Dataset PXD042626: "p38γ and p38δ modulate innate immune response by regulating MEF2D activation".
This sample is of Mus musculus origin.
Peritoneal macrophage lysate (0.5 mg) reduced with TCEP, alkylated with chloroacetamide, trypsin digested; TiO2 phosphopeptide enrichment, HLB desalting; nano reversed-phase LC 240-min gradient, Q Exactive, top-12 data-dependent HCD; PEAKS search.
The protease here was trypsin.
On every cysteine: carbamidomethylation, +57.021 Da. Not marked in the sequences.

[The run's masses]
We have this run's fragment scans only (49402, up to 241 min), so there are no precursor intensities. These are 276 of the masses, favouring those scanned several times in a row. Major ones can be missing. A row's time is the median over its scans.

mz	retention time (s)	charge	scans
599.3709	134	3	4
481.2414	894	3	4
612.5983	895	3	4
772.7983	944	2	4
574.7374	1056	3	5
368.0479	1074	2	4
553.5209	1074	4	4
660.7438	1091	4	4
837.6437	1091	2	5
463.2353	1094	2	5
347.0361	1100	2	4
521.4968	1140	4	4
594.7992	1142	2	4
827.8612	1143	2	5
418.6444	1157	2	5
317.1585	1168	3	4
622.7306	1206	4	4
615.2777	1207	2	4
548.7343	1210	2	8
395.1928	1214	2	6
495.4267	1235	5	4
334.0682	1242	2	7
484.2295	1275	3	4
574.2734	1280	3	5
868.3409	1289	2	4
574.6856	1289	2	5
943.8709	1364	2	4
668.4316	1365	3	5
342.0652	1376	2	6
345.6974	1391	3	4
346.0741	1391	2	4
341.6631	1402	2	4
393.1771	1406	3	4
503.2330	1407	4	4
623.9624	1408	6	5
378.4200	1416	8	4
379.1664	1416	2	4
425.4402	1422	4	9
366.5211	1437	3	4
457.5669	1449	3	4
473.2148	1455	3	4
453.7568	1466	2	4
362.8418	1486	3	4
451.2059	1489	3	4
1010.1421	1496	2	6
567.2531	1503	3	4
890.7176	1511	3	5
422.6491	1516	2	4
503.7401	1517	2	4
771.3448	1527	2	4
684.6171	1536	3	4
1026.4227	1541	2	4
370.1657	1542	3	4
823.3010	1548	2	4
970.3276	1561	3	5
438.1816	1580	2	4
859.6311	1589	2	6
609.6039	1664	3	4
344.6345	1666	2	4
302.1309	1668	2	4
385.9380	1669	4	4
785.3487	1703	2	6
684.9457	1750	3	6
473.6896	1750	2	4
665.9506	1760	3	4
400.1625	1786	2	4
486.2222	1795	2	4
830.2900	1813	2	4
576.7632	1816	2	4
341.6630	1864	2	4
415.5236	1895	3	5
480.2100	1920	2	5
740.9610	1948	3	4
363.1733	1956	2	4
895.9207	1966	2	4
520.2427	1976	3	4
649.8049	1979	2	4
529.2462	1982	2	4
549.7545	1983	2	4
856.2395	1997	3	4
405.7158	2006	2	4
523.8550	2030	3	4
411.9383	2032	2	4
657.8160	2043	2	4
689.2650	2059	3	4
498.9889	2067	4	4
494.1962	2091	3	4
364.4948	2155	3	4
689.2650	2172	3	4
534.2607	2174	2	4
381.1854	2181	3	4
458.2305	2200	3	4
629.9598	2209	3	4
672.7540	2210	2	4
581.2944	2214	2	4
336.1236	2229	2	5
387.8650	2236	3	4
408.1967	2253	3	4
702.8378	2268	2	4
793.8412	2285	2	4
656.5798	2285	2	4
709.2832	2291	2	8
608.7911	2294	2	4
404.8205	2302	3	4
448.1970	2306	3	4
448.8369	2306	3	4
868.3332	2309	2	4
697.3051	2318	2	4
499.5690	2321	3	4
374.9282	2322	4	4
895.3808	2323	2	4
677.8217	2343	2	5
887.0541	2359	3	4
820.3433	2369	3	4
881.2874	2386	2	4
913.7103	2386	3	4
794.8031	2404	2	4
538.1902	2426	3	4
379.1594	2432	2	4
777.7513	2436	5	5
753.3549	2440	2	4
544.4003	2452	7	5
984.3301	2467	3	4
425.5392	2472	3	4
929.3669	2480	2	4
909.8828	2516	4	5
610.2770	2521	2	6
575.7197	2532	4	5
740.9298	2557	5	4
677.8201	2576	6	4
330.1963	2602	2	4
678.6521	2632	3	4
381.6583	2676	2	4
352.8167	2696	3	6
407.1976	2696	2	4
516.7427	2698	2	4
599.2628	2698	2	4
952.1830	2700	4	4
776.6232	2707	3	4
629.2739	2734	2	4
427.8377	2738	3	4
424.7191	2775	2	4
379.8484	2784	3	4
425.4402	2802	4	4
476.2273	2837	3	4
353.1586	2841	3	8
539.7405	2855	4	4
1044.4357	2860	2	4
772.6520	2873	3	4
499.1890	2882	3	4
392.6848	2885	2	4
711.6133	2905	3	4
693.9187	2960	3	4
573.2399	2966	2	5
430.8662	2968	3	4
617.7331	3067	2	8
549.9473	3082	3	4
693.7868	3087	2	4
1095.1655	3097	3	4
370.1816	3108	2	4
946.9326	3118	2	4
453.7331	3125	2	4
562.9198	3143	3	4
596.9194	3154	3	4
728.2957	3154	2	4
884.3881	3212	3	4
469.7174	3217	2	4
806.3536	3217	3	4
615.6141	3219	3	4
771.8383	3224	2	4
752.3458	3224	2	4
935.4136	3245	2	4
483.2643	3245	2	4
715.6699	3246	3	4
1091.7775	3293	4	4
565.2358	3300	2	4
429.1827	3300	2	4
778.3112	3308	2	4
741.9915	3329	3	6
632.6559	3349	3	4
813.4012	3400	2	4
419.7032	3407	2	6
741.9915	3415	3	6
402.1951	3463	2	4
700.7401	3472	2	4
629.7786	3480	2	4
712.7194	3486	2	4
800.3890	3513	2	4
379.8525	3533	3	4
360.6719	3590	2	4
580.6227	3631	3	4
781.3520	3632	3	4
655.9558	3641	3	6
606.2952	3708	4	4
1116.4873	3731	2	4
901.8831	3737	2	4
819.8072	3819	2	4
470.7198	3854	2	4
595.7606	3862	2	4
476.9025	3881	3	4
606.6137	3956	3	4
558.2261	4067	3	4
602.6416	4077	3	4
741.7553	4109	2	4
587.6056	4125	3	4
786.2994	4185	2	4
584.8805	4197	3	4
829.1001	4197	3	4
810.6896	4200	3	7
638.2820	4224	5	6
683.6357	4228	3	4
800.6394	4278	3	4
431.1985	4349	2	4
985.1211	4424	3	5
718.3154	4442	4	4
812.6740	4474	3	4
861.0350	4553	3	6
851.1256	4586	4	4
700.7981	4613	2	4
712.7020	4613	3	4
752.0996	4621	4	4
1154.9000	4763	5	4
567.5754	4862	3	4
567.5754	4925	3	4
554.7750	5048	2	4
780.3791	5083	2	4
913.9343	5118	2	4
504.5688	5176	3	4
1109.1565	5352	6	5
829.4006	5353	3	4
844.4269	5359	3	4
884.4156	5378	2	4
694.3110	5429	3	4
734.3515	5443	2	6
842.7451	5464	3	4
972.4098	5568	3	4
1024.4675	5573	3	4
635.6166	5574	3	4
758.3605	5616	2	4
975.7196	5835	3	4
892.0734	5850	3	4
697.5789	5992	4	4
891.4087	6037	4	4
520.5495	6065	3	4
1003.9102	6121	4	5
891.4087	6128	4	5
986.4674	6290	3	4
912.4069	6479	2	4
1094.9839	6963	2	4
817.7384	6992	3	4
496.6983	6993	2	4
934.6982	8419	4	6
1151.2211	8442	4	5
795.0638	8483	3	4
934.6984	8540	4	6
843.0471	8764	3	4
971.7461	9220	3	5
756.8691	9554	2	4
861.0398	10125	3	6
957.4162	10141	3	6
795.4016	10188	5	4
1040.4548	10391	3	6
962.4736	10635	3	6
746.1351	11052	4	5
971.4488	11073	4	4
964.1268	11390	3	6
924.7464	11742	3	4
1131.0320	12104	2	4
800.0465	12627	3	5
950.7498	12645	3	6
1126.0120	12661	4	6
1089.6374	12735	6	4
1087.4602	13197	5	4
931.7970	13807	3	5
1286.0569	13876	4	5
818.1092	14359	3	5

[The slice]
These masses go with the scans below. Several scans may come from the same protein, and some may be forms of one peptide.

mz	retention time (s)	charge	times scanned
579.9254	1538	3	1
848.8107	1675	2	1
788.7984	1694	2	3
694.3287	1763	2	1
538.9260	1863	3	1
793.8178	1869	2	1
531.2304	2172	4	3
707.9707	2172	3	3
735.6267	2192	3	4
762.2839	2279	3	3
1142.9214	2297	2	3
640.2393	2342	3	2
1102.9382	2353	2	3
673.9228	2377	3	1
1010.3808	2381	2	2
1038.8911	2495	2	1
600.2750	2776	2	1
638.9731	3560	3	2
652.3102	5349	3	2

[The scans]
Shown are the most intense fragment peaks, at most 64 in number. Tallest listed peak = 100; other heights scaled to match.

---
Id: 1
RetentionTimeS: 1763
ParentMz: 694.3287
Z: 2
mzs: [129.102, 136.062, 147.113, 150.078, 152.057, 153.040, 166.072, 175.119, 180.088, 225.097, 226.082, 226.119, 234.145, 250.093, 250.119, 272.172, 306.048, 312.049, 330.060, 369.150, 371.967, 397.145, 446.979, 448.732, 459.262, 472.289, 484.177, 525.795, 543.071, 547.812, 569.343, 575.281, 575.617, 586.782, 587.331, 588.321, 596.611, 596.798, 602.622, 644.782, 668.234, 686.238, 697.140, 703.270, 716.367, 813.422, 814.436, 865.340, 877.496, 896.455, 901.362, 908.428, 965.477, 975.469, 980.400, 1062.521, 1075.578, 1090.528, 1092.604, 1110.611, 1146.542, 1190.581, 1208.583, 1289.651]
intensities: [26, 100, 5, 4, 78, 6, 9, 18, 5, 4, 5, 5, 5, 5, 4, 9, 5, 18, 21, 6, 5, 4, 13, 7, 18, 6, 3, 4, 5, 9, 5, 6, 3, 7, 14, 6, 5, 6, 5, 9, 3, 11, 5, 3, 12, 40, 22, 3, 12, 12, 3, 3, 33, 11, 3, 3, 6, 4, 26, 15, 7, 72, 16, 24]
Suggested sequence: KASLSSSST(+79.97)PQSK (confidence 35%); or KAS(+79.97)LSSSSTPQSK (confidence 20%); or KASLSSSS(+79.97)TPQSK (confidence 15%); or KASLSSS(+79.97)STPQSK (confidence 15%)
These differ only in where the modification sits.
Identified fragments for the first candidate: 129.102 = y1-H2O, 147.113 = y1, 234.145 = y2, 459.262 = y4, 716.367 = y7-H3PO4, 901.362 = y8, 1090.528 = y11-H3PO4

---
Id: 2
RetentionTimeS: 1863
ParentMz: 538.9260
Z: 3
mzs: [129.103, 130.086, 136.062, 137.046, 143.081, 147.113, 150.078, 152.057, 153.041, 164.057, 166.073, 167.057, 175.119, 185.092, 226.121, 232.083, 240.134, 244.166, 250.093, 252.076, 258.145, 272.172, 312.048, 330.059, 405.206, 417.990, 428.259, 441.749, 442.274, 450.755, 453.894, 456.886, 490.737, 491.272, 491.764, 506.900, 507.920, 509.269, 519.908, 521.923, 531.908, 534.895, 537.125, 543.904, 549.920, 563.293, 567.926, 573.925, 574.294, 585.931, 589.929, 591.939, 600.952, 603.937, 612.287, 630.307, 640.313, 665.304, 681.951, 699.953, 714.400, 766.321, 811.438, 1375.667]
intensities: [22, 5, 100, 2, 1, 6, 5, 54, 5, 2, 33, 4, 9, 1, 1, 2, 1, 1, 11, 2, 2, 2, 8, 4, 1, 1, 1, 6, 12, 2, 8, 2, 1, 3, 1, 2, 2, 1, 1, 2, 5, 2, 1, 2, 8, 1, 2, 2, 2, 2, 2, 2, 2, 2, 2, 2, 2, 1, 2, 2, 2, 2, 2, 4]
Suggested sequence: no reliable match

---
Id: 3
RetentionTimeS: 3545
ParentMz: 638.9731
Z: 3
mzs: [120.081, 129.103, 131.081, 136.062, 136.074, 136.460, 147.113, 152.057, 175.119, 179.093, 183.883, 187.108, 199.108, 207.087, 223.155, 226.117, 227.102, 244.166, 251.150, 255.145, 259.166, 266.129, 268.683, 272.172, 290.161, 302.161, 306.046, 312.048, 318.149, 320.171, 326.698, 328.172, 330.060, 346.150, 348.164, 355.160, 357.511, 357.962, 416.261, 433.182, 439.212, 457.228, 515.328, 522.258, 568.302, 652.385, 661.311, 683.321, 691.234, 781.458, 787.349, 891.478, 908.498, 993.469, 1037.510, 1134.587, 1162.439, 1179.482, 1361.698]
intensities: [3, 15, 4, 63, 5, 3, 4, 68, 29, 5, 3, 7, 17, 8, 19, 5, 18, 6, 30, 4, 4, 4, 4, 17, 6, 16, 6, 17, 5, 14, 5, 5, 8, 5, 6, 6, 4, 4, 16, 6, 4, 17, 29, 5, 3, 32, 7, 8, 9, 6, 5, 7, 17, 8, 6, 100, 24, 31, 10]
Suggested sequence: HLS(+79.97)HPEPEQQHVIQR (confidence 99%)
Identified fragments: 175.119 = y1, 199.108 = PE-CO internal, 223.155 = a2, 227.102 = PE internal, 251.150 = b2, 320.171 = b3-H3PO4, 326.698 = y5++, 355.160 = PEQ internal, 416.261 = y3, 457.228 = b4-H3PO4, 515.328 = y4, 652.385 = y5, 683.321 = b6-H3PO4, 891.478 = y7-NH3, 908.498 = y7, 1134.587 = y9

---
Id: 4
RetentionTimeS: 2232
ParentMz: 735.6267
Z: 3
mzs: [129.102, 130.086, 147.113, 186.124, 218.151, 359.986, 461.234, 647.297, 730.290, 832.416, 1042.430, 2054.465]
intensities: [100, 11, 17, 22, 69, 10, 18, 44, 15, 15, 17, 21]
Suggested sequence: KGTGDCS(+79.97)DEEVDGKADGADAK (confidence 50%); or KGT(+79.97)GDCSDEEVDGKADGADAK (confidence 40%)
These differ only in where the modification sits.
Identified fragments for the first candidate: 129.102 = y1-H2O, 130.086 = y1-NH3, 147.113 = y1, 186.124 = b2, 218.151 = y2, 461.234 = y5, 647.297 = y7, 832.416 = y9

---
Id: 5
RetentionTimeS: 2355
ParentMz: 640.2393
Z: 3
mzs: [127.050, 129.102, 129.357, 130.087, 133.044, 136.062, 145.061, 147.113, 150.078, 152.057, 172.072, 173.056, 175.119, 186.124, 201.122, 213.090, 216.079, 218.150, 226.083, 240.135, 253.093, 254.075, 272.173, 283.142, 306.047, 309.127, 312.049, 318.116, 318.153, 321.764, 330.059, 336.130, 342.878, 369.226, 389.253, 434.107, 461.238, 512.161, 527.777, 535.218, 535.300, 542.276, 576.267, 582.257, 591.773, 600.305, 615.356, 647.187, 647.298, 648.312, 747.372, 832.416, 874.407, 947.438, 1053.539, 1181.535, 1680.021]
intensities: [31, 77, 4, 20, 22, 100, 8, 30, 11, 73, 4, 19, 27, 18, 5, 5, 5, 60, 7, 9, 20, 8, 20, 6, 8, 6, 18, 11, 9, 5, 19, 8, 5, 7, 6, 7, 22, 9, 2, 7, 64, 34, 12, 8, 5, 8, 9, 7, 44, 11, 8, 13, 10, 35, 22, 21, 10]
Suggested sequence: GDCS(+79.97)DEEVDGKADGADAK (confidence 90%)
Identified fragments: 129.102 = y1-H2O, 130.087 = y1-NH3, 133.044 = imm(C(cam)), 145.061 = a2, 147.113 = y1, 173.056 = b2, 201.122 = y2-NH3, 218.150 = y2, 461.238 = y5, 576.267 = y6, 647.298 = y7, 832.416 = y9, 947.438 = y10

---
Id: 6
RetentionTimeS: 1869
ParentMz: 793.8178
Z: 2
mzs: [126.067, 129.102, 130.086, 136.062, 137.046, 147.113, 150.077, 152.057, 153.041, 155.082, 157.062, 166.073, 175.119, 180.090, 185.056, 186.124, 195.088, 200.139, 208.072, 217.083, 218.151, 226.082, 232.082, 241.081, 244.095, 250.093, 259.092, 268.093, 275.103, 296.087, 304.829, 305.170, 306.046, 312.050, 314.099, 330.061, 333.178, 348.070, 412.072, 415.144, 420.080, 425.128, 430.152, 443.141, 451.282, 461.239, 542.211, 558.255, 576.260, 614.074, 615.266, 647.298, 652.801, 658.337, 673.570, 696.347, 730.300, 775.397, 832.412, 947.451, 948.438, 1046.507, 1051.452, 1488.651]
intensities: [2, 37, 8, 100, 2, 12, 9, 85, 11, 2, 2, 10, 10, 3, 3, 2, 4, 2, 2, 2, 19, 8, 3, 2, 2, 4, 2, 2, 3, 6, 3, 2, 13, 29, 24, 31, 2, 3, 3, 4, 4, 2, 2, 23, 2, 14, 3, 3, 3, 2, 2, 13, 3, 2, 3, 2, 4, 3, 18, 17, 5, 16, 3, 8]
Against scan 5, this peptide measures about 332.08 Da lighter. Recurring here: that scan's y1, y2, y5, y6, y7, y9 and y10.
Suggested sequence: S(+79.97)DEEVDGKADGADAK (confidence 99%)
Identified fragments: 129.102 = y1-H2O, 130.086 = y1-NH3, 147.113 = y1, 185.056 = b2-H3PO4, 200.139 = y2-H2O, 218.151 = y2, 244.095 = ADG internal, 314.099 = b3-H3PO4, 333.178 = y3, 412.072 = b3, 443.141 = b4-H3PO4, 461.239 = y5, 542.211 = b5-H3PO4, 558.255 = y6-H2O, 576.260 = y6, 647.298 = y7, 652.801 = y13++, 775.397 = y8, 832.412 = y9, 947.451 = y10, 1046.507 = y11

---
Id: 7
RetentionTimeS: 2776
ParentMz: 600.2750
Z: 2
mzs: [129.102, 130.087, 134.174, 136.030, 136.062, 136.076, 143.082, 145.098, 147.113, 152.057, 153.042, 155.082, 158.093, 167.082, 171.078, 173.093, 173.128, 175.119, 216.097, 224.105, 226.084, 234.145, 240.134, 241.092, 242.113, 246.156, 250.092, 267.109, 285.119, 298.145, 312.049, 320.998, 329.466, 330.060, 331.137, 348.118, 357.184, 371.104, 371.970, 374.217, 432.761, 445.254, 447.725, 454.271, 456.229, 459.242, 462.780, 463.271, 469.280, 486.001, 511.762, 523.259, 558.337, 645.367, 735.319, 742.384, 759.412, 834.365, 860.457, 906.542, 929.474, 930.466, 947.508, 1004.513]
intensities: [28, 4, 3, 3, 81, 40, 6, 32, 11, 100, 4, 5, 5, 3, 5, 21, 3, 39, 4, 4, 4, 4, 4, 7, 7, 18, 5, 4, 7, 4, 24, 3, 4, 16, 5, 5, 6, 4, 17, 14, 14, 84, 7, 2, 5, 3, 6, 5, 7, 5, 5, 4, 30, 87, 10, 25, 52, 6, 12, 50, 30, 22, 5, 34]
Suggested sequence: TAS(+79.97)TNSIAQAR (confidence 90%); or T(+79.97)ASTNSIAQAR (confidence 5%)
These differ only in where the modification sits.
Identified fragments for the first candidate: 145.098 = a2, 155.082 = b2-H2O, 158.093 = y1-NH3, 173.093 = b2, 175.119 = y1, 216.097 = TN internal, 242.113 = b3-H3PO4, 246.156 = y2, 357.184 = y3-NH3, 374.217 = y3, 445.254 = y4, 558.337 = y5, 645.367 = y6, 742.384 = y7-NH3, 759.412 = y7, 860.457 = y8, 929.474 = y9-H3PO4

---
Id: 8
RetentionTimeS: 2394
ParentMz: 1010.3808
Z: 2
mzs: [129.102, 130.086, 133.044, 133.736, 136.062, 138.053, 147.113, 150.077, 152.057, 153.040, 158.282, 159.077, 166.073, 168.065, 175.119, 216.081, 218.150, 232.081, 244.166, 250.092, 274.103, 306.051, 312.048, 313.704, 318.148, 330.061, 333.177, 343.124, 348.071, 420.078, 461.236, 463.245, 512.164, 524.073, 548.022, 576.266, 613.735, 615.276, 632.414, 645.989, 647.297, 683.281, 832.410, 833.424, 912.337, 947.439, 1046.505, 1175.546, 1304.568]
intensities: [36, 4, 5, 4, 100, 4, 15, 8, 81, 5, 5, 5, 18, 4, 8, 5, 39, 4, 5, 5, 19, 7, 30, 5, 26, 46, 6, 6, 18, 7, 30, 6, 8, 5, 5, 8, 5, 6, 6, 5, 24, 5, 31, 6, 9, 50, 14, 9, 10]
Against scan 5, the neutral mass is about 101.05 Da heavier. The peaks in common include that scan's y1, y2, y5, y6, y7, y9 and y10. Shifted by that mass: that scan's b2 to 274.103 (b3 here).
Suggested sequence: TGDCS(+79.97)DEEVDGKADGADAK (confidence 98%)
Identified fragments: 129.102 = y1-H2O, 130.086 = y1-NH3, 133.044 = imm(C(cam)), 147.113 = y1, 159.077 = b2, 218.150 = y2, 274.103 = b3, 333.177 = y3, 461.236 = y5, 576.266 = y6, 647.297 = y7, 832.410 = y9, 947.439 = y10, 1046.505 = y11, 1175.546 = y12

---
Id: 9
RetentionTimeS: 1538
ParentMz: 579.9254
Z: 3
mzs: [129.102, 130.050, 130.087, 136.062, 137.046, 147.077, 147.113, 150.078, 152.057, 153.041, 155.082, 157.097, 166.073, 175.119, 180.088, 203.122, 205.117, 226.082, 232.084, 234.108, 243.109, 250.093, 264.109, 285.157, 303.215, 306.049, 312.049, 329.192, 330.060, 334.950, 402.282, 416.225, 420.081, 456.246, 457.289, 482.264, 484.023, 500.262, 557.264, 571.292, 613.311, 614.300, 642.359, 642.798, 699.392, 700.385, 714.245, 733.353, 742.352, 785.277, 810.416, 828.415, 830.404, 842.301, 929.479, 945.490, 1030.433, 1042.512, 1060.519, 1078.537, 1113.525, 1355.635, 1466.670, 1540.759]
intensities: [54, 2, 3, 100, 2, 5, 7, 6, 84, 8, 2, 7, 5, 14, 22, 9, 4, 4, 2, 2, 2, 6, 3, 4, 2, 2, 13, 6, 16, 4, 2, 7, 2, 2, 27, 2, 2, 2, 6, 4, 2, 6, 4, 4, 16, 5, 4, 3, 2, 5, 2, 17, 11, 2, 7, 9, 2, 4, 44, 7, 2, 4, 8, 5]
Suggested sequence: GVQAGNS(+79.97)DTEGGQPGRK (confidence 95%)
Identified fragments: 129.102 = a2, 130.087 = y1-NH3, 147.113 = y1, 157.097 = b2, 243.109 = AGN internal, 285.157 = b3, 303.215 = y2, 456.246 = y9-H2O++, 457.289 = y4, 557.264 = y11-H3PO4++, 614.300 = y12-H3PO4++, 642.359 = y6, 642.798 = y13-H3PO4++, 699.392 = y7, 742.352 = y15-H3PO4++, 810.416 = y8-H2O, 929.479 = y9, 1113.525 = y11-H3PO4, 1355.635 = y14-H3PO4

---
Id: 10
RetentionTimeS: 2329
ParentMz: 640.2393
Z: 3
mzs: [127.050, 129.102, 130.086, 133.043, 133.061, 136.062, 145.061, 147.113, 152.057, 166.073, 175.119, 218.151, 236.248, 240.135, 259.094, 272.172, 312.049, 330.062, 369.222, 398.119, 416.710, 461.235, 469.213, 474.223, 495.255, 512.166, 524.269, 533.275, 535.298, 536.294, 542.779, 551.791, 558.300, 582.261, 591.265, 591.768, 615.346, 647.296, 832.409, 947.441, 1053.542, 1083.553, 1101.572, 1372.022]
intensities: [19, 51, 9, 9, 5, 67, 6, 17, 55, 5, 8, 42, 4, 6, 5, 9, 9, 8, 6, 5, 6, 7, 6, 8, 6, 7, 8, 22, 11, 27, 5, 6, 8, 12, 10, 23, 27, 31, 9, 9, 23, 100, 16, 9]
The same precursor as scan 5 and at about the same time. Recurring here: that scan's y1, y2, y5, y7, y9 and y10.
Suggested sequence: GDCS(+79.97)DEEVDGKADGADAK (confidence 90%)
Identified fragments: 129.102 = y1-H2O, 130.086 = y1-NH3, 133.043 = imm(C(cam)), 145.061 = a2, 147.113 = y1, 218.151 = y2, 416.710 = y9++, 461.235 = y5, 474.223 = y10++, 647.296 = y7, 832.409 = y9, 947.441 = y10

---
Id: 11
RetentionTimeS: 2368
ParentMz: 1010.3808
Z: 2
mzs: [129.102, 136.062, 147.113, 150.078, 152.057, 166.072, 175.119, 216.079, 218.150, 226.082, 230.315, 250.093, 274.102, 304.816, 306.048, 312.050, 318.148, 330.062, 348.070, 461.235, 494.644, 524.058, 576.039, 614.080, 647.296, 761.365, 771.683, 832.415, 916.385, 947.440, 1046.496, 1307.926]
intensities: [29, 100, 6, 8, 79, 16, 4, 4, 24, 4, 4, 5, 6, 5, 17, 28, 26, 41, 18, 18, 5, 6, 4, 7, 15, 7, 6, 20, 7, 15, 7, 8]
The same precursor as scan 8 and at about the same time. Shared peaks include that scan's b3, y1, y2, y5, y7, y9, y10 and y11.
Suggested sequence: TGDCS(+79.97)DEEVDGKADGADAK (confidence 85%)
Identified fragments: 129.102 = y1-H2O, 147.113 = y1, 218.150 = y2, 274.102 = b3, 461.235 = y5, 647.296 = y7, 832.415 = y9, 947.440 = y10, 1046.496 = y11

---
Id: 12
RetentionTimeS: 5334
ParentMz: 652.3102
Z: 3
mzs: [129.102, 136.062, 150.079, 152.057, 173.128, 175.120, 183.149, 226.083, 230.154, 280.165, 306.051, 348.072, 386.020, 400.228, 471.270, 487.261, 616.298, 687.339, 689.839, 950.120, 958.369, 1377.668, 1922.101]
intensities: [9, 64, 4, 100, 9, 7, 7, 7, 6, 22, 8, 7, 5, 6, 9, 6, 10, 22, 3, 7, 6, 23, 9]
Suggested sequence: SLS(+79.97)PLSGTTDTKAESPAGR (confidence 65%); or S(+79.97)LSPLSGTTDTKAESPAGR (confidence 15%)
These differ only in where the modification sits.
Identified fragments for the first candidate: 173.128 = a2, 175.120 = y1, 400.228 = y4, 487.261 = y5, 616.298 = y6, 687.339 = y7, 1377.668 = y14

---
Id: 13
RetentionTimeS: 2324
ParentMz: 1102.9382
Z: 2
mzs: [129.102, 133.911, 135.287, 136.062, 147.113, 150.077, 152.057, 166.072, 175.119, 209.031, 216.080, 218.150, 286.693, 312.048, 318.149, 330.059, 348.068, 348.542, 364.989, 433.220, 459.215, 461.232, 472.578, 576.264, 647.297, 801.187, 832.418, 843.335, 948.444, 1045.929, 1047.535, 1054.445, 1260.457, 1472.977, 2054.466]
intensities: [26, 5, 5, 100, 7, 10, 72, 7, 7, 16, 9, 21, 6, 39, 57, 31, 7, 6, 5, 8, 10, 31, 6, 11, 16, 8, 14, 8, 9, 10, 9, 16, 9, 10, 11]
Against scan 8, this peptide measures about 185.11 Da heavier. Recurring here: that scan's y1, y2, y5, y6, y7 and y9. Moved by the same mass: scan 8's b3 to 459.215 (b5 here).
Suggested sequence: KGTGDCS(+79.97)DEEVDGKADGADAK (confidence 85%); or KGT(+79.97)GDCSDEEVDGKADGADAK (confidence 5%)
These differ only in where the modification sits.
Identified fragments for the first candidate: 129.102 = y1-H2O, 147.113 = y1, 218.150 = y2, 459.215 = b5, 461.232 = y5, 576.264 = y6, 647.297 = y7, 832.418 = y9

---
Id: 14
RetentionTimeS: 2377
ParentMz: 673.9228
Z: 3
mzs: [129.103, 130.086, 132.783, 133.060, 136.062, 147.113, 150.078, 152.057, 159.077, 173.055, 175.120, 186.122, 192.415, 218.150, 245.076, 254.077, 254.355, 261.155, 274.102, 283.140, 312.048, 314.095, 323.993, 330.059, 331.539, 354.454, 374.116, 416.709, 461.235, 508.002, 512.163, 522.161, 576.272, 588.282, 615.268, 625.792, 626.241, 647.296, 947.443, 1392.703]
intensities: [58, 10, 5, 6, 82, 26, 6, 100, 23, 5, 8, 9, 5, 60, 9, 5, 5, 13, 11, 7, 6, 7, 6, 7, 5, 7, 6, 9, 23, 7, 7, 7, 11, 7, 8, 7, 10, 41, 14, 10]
The same neutral mass as scan 8, at another charge and at about the same time. Recurring here: scan 8's b2, b3, y1, y2, y5, y7 and y10.
Suggested sequence: TGDCS(+79.97)DEEVDGKADGADAK (confidence 98%)
Identified fragments: 129.103 = y1-H2O, 130.086 = y1-NH3, 147.113 = y1, 159.077 = b2, 218.150 = y2, 274.102 = b3, 374.116 = DEE internal, 416.709 = y9++, 461.235 = y5, 588.282 = y12++, 647.296 = y7, 947.443 = y10

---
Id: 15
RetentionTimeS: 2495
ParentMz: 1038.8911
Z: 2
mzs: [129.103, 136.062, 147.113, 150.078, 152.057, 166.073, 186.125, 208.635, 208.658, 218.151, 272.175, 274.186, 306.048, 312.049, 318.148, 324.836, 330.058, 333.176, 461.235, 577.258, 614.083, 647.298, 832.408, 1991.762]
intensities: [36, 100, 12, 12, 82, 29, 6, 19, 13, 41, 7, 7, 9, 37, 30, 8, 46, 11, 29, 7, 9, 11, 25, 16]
Against scan 8, this peptide measures about 57.02 Da heavier. Shared peaks include scan 8's y1, y2, y3, y5, y7 and y9.
Suggested sequence: GTGDCS(+79.97)DEEVDGKADGADAK (confidence 70%); or GT(+79.97)GDCSDEEVDGKADGADAK (confidence 20%)
These differ only in where the modification sits.
Identified fragments for the first candidate: 129.103 = y1-H2O, 147.113 = y1, 218.151 = y2, 333.176 = y3, 461.235 = y5, 647.298 = y7, 832.408 = y9

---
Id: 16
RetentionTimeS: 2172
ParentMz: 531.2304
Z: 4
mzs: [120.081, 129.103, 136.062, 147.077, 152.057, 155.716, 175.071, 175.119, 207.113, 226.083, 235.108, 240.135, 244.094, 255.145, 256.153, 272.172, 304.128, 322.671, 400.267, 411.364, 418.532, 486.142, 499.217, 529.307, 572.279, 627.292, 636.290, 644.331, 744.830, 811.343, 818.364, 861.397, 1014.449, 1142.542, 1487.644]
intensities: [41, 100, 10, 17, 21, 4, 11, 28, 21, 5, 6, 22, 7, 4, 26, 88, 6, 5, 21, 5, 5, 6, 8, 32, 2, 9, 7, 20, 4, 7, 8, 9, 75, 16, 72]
Suggested sequence: KSSSFSEEKGES(+79.97)DDEKPR (confidence 95%)
Identified fragments: 120.081 = imm(F), 147.077 = SS-CO internal, 175.071 = SS internal, 175.119 = y1, 207.113 = SF-CO internal, 235.108 = SF internal, 255.145 = y2-NH3, 256.153 = y4-H2O++, 272.172 = y2, 322.671 = y5++, 400.267 = y3, 529.307 = y4, 636.290 = y11-H3PO4++, 644.331 = y5, 1014.449 = y9-H3PO4, 1142.542 = y10-H3PO4, 1487.644 = y13-H3PO4

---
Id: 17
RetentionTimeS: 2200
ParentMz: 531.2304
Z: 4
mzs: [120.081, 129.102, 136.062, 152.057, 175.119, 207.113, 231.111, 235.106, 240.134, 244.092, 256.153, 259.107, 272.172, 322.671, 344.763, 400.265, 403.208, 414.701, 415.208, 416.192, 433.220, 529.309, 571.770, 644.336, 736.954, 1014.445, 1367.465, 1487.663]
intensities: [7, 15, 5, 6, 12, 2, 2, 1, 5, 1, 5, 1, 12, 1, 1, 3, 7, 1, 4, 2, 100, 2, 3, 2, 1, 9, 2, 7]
Same precursor as scan 16 and at about the same time. Recurring here: that scan's y1, y2, y3, y4, y5 and y5++.
Suggested sequence: KSSSFSEEKGES(+79.97)DDEKPR (confidence 95%)
Identified fragments: 120.081 = imm(F), 175.119 = y1, 256.153 = y4-H2O++, 272.172 = y2, 322.671 = y5++, 400.265 = y3, 414.701 = y7-H3PO4++, 529.309 = y4, 571.770 = y10-H3PO4++, 644.336 = y5, 1014.445 = y9-H3PO4, 1487.663 = y13-H3PO4

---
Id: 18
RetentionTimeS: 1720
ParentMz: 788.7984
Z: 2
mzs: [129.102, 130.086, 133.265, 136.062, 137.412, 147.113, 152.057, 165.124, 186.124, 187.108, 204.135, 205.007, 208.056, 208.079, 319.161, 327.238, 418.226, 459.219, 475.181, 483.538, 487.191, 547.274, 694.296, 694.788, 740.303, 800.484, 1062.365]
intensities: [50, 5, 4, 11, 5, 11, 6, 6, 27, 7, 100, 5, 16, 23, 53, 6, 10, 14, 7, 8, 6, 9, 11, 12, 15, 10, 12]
Against scan 13, the neutral mass is about 628.28 Da lighter. Shared peaks include that scan's b5 and y1. Shifted by that mass: scan 13's y9 to 204.135 (y2 here).
Suggested sequence: KGTGDCS(+79.97)DEEVDGK (confidence 98%)
Identified fragments: 129.102 = y1-H2O, 130.086 = y1-NH3, 147.113 = y1, 186.124 = b2, 187.108 = y2-NH3, 204.135 = y2, 319.161 = y3, 418.226 = y4, 459.219 = b5, 547.274 = y5

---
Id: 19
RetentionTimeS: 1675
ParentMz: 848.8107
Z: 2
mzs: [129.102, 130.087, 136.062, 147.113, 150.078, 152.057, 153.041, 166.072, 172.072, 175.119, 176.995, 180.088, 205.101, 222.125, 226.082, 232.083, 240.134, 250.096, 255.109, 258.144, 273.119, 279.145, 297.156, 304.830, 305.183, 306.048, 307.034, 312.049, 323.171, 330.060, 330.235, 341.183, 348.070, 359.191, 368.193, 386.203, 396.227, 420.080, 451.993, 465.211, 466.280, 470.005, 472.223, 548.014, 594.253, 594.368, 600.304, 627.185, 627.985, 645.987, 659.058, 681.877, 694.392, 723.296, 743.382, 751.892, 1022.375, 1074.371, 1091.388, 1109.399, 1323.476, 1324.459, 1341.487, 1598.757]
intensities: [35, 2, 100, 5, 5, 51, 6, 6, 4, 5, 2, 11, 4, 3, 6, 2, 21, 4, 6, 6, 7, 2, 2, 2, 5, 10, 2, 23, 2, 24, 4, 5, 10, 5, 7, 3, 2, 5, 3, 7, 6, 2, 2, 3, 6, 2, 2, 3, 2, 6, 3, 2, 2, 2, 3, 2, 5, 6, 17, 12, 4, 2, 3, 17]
Suggested sequence: EKTMSS(+79.97)DDEECSAK (confidence 75%); or EKTMS(+79.97)SDDEECSAK (confidence 20%)
These differ only in where the modification sits.
Identified fragments for the first candidate: 129.102 = y1-H2O, 130.087 = y1-NH3, 147.113 = y1, 240.134 = b2-H2O, 258.144 = b2, 305.183 = y3, 341.183 = b3-H2O, 359.191 = b3, 465.211 = y4, 472.223 = b4-H2O, 594.253 = y5, 723.296 = y6, 1022.375 = y9-H3PO4, 1109.399 = y10-H3PO4, 1341.487 = y12-H3PO4

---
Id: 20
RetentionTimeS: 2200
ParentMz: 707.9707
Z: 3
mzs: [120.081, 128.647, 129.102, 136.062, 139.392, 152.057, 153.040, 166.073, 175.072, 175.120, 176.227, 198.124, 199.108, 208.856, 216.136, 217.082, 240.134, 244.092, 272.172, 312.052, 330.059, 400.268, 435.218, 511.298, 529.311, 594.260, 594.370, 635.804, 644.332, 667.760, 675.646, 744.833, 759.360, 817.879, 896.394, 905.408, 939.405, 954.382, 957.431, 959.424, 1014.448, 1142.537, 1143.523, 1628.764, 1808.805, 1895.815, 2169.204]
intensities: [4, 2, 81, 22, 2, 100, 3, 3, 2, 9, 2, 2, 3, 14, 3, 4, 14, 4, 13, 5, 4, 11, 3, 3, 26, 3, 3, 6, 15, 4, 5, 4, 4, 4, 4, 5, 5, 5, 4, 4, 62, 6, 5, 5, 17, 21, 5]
Same neutral mass as scan 16, in a different charge state and at about the same time. The peaks in common include scan 16's y1, y2, y3, y4 and y5.
Suggested sequence: KSSSFSEEKGES(+79.97)DDEKPR (confidence 98%)
Identified fragments: 120.081 = imm(F), 175.120 = y1, 198.124 = b2-H2O, 199.108 = b2-NH3, 216.136 = b2, 272.172 = y2, 400.268 = y3, 511.298 = y4-H2O, 529.311 = y4, 644.332 = y5, 759.360 = y6, 817.879 = y14-H3PO4++, 957.431 = y8-H3PO4, 1014.448 = y9-H3PO4, 1142.537 = y10-H3PO4, 1808.805 = y16-H3PO4, 1895.815 = y17-H3PO4

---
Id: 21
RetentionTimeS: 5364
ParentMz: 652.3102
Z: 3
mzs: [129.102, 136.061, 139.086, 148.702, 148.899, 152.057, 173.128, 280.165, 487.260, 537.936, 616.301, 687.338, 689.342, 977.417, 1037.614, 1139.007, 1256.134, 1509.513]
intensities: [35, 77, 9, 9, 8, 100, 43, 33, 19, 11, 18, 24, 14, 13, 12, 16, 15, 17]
Suggested sequence: SLS(+79.97)PLSGTTDTKAESPAGR (confidence 45%); or S(+79.97)LSPLSGTTDTKAESPAGR (confidence 15%)
These differ only in where the modification sits.
Identified fragments for the first candidate: 173.128 = a2, 487.260 = y5, 616.301 = y6, 687.338 = y7, 689.342 = y14++

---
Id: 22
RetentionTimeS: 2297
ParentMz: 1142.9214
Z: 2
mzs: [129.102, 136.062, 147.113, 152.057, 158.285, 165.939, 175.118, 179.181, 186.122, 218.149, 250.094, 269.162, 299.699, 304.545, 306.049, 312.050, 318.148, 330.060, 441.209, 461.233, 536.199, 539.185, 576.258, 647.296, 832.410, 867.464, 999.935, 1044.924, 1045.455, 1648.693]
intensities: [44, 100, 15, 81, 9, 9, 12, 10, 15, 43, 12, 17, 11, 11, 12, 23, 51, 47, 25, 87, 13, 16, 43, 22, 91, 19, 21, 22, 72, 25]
Against scan 13, the neutral mass is about 79.97 Da heavier. Shared peaks include that scan's y1, y2, y5, y6, y7 and y9. Moved by the same mass: scan 13's b5 to 539.185.
Suggested sequence: KGT(+79.97)GDCS(+79.97)DEEVDGKADGADAK (confidence 90%)
Identified fragments: 129.102 = y1-H2O, 147.113 = y1, 186.122 = b2, 218.149 = y2, 269.162 = b3-H3PO4, 441.209 = b5-H3PO4, 461.233 = y5, 539.185 = b5, 576.258 = y6, 647.296 = y7, 832.410 = y9

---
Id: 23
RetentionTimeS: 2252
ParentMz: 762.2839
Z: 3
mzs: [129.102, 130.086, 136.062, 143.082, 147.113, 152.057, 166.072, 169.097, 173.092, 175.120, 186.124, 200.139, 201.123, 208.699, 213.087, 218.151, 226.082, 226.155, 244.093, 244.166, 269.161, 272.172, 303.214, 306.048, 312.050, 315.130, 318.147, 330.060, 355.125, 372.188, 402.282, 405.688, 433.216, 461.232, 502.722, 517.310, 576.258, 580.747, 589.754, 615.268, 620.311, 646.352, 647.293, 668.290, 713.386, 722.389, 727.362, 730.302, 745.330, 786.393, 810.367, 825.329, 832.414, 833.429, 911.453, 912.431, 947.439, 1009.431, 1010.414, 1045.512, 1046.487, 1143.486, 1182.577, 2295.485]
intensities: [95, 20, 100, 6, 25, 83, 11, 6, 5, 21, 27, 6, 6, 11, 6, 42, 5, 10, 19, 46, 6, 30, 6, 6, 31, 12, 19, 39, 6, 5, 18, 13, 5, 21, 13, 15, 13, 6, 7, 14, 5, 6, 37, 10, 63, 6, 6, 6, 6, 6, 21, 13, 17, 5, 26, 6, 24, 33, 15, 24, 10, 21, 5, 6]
Same neutral mass as scan 22, at another charge. Shared peaks include that scan's b2, y1, y2, y5, y6, y7 and y9.
Suggested sequence: KGT(+79.97)GDCS(+79.97)DEEVDGKADGADAK (confidence 90%)
Identified fragments: 129.102 = y1-H2O, 130.086 = y1-NH3, 147.113 = y1, 169.097 = b2-NH3, 186.124 = b2, 200.139 = y2-H2O, 201.123 = y2-NH3, 218.151 = y2, 244.093 = ADG internal, 269.161 = b3-H3PO4, 315.130 = ADGA internal, 372.188 = DGKA internal, 461.232 = y5, 576.258 = y6, 647.293 = y7, 832.414 = y9, 947.439 = y10

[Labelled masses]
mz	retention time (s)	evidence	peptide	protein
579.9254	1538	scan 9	GVQAGNS(+79.97)DTEGGQPGRK	Acin1
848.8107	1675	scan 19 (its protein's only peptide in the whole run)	EKTMSS(+79.97)DDEECSAK (site uncertain)	Ints10 (rests on one peptide)
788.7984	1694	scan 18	KGTGDCS(+79.97)DEEVDGK	Myh9
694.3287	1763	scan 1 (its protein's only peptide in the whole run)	KASLSSSST(+79.97)PQSK (only a guess)	Dab2, if the peptide is right (rests on one peptide)
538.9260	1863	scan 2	not assigned	-
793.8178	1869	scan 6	S(+79.97)DEEVDGKADGADAK	Myh9
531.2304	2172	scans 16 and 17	KSSSFSEEKGES(+79.97)DDEKPR	Acin1
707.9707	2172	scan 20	KSSSFSEEKGES(+79.97)DDEKPR	Acin1
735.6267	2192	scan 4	KGTGDCS(+79.97)DEEVDGKADGADAK (site uncertain)	Myh9
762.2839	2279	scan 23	KGT(+79.97)GDCS(+79.97)DEEVDGKADGADAK	Myh9
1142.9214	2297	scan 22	KGT(+79.97)GDCS(+79.97)DEEVDGKADGADAK	Myh9
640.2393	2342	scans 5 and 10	GDCS(+79.97)DEEVDGKADGADAK	Myh9
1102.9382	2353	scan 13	KGTGDCS(+79.97)DEEVDGKADGADAK (site uncertain)	Myh9
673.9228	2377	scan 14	TGDCS(+79.97)DEEVDGKADGADAK	Myh9
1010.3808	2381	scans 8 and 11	TGDCS(+79.97)DEEVDGKADGADAK	Myh9
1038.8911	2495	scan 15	GTGDCS(+79.97)DEEVDGKADGADAK (site uncertain)	Myh9
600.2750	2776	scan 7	TAS(+79.97)TNSIAQAR (site uncertain)	Gng12
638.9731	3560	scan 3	HLS(+79.97)HPEPEQQHVIQR	Acin1
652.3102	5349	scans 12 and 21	SLS(+79.97)PLSGTTDTKAESPAGR (uncertain)	Acin1, if the peptide is right

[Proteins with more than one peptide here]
- Scans 3, 9, 16, 17 and 20: 3 peptides of Apoptotic chromatin condensation inducer in the nucleus (Acin1, Q9JIX8). These scans cover residues 205-222, 708-722 and 832-848 of its 1338 residues. Scans 12 and 21 may belong here too.
- Scans 4, 5, 6, 8, 10, 11, 13, 14, 15, 18, 22 and 23: 6 peptides of Myosin-9 (Myh9, Q8VDD5). These scans cover residues 1937-1957 of its 1960 residues.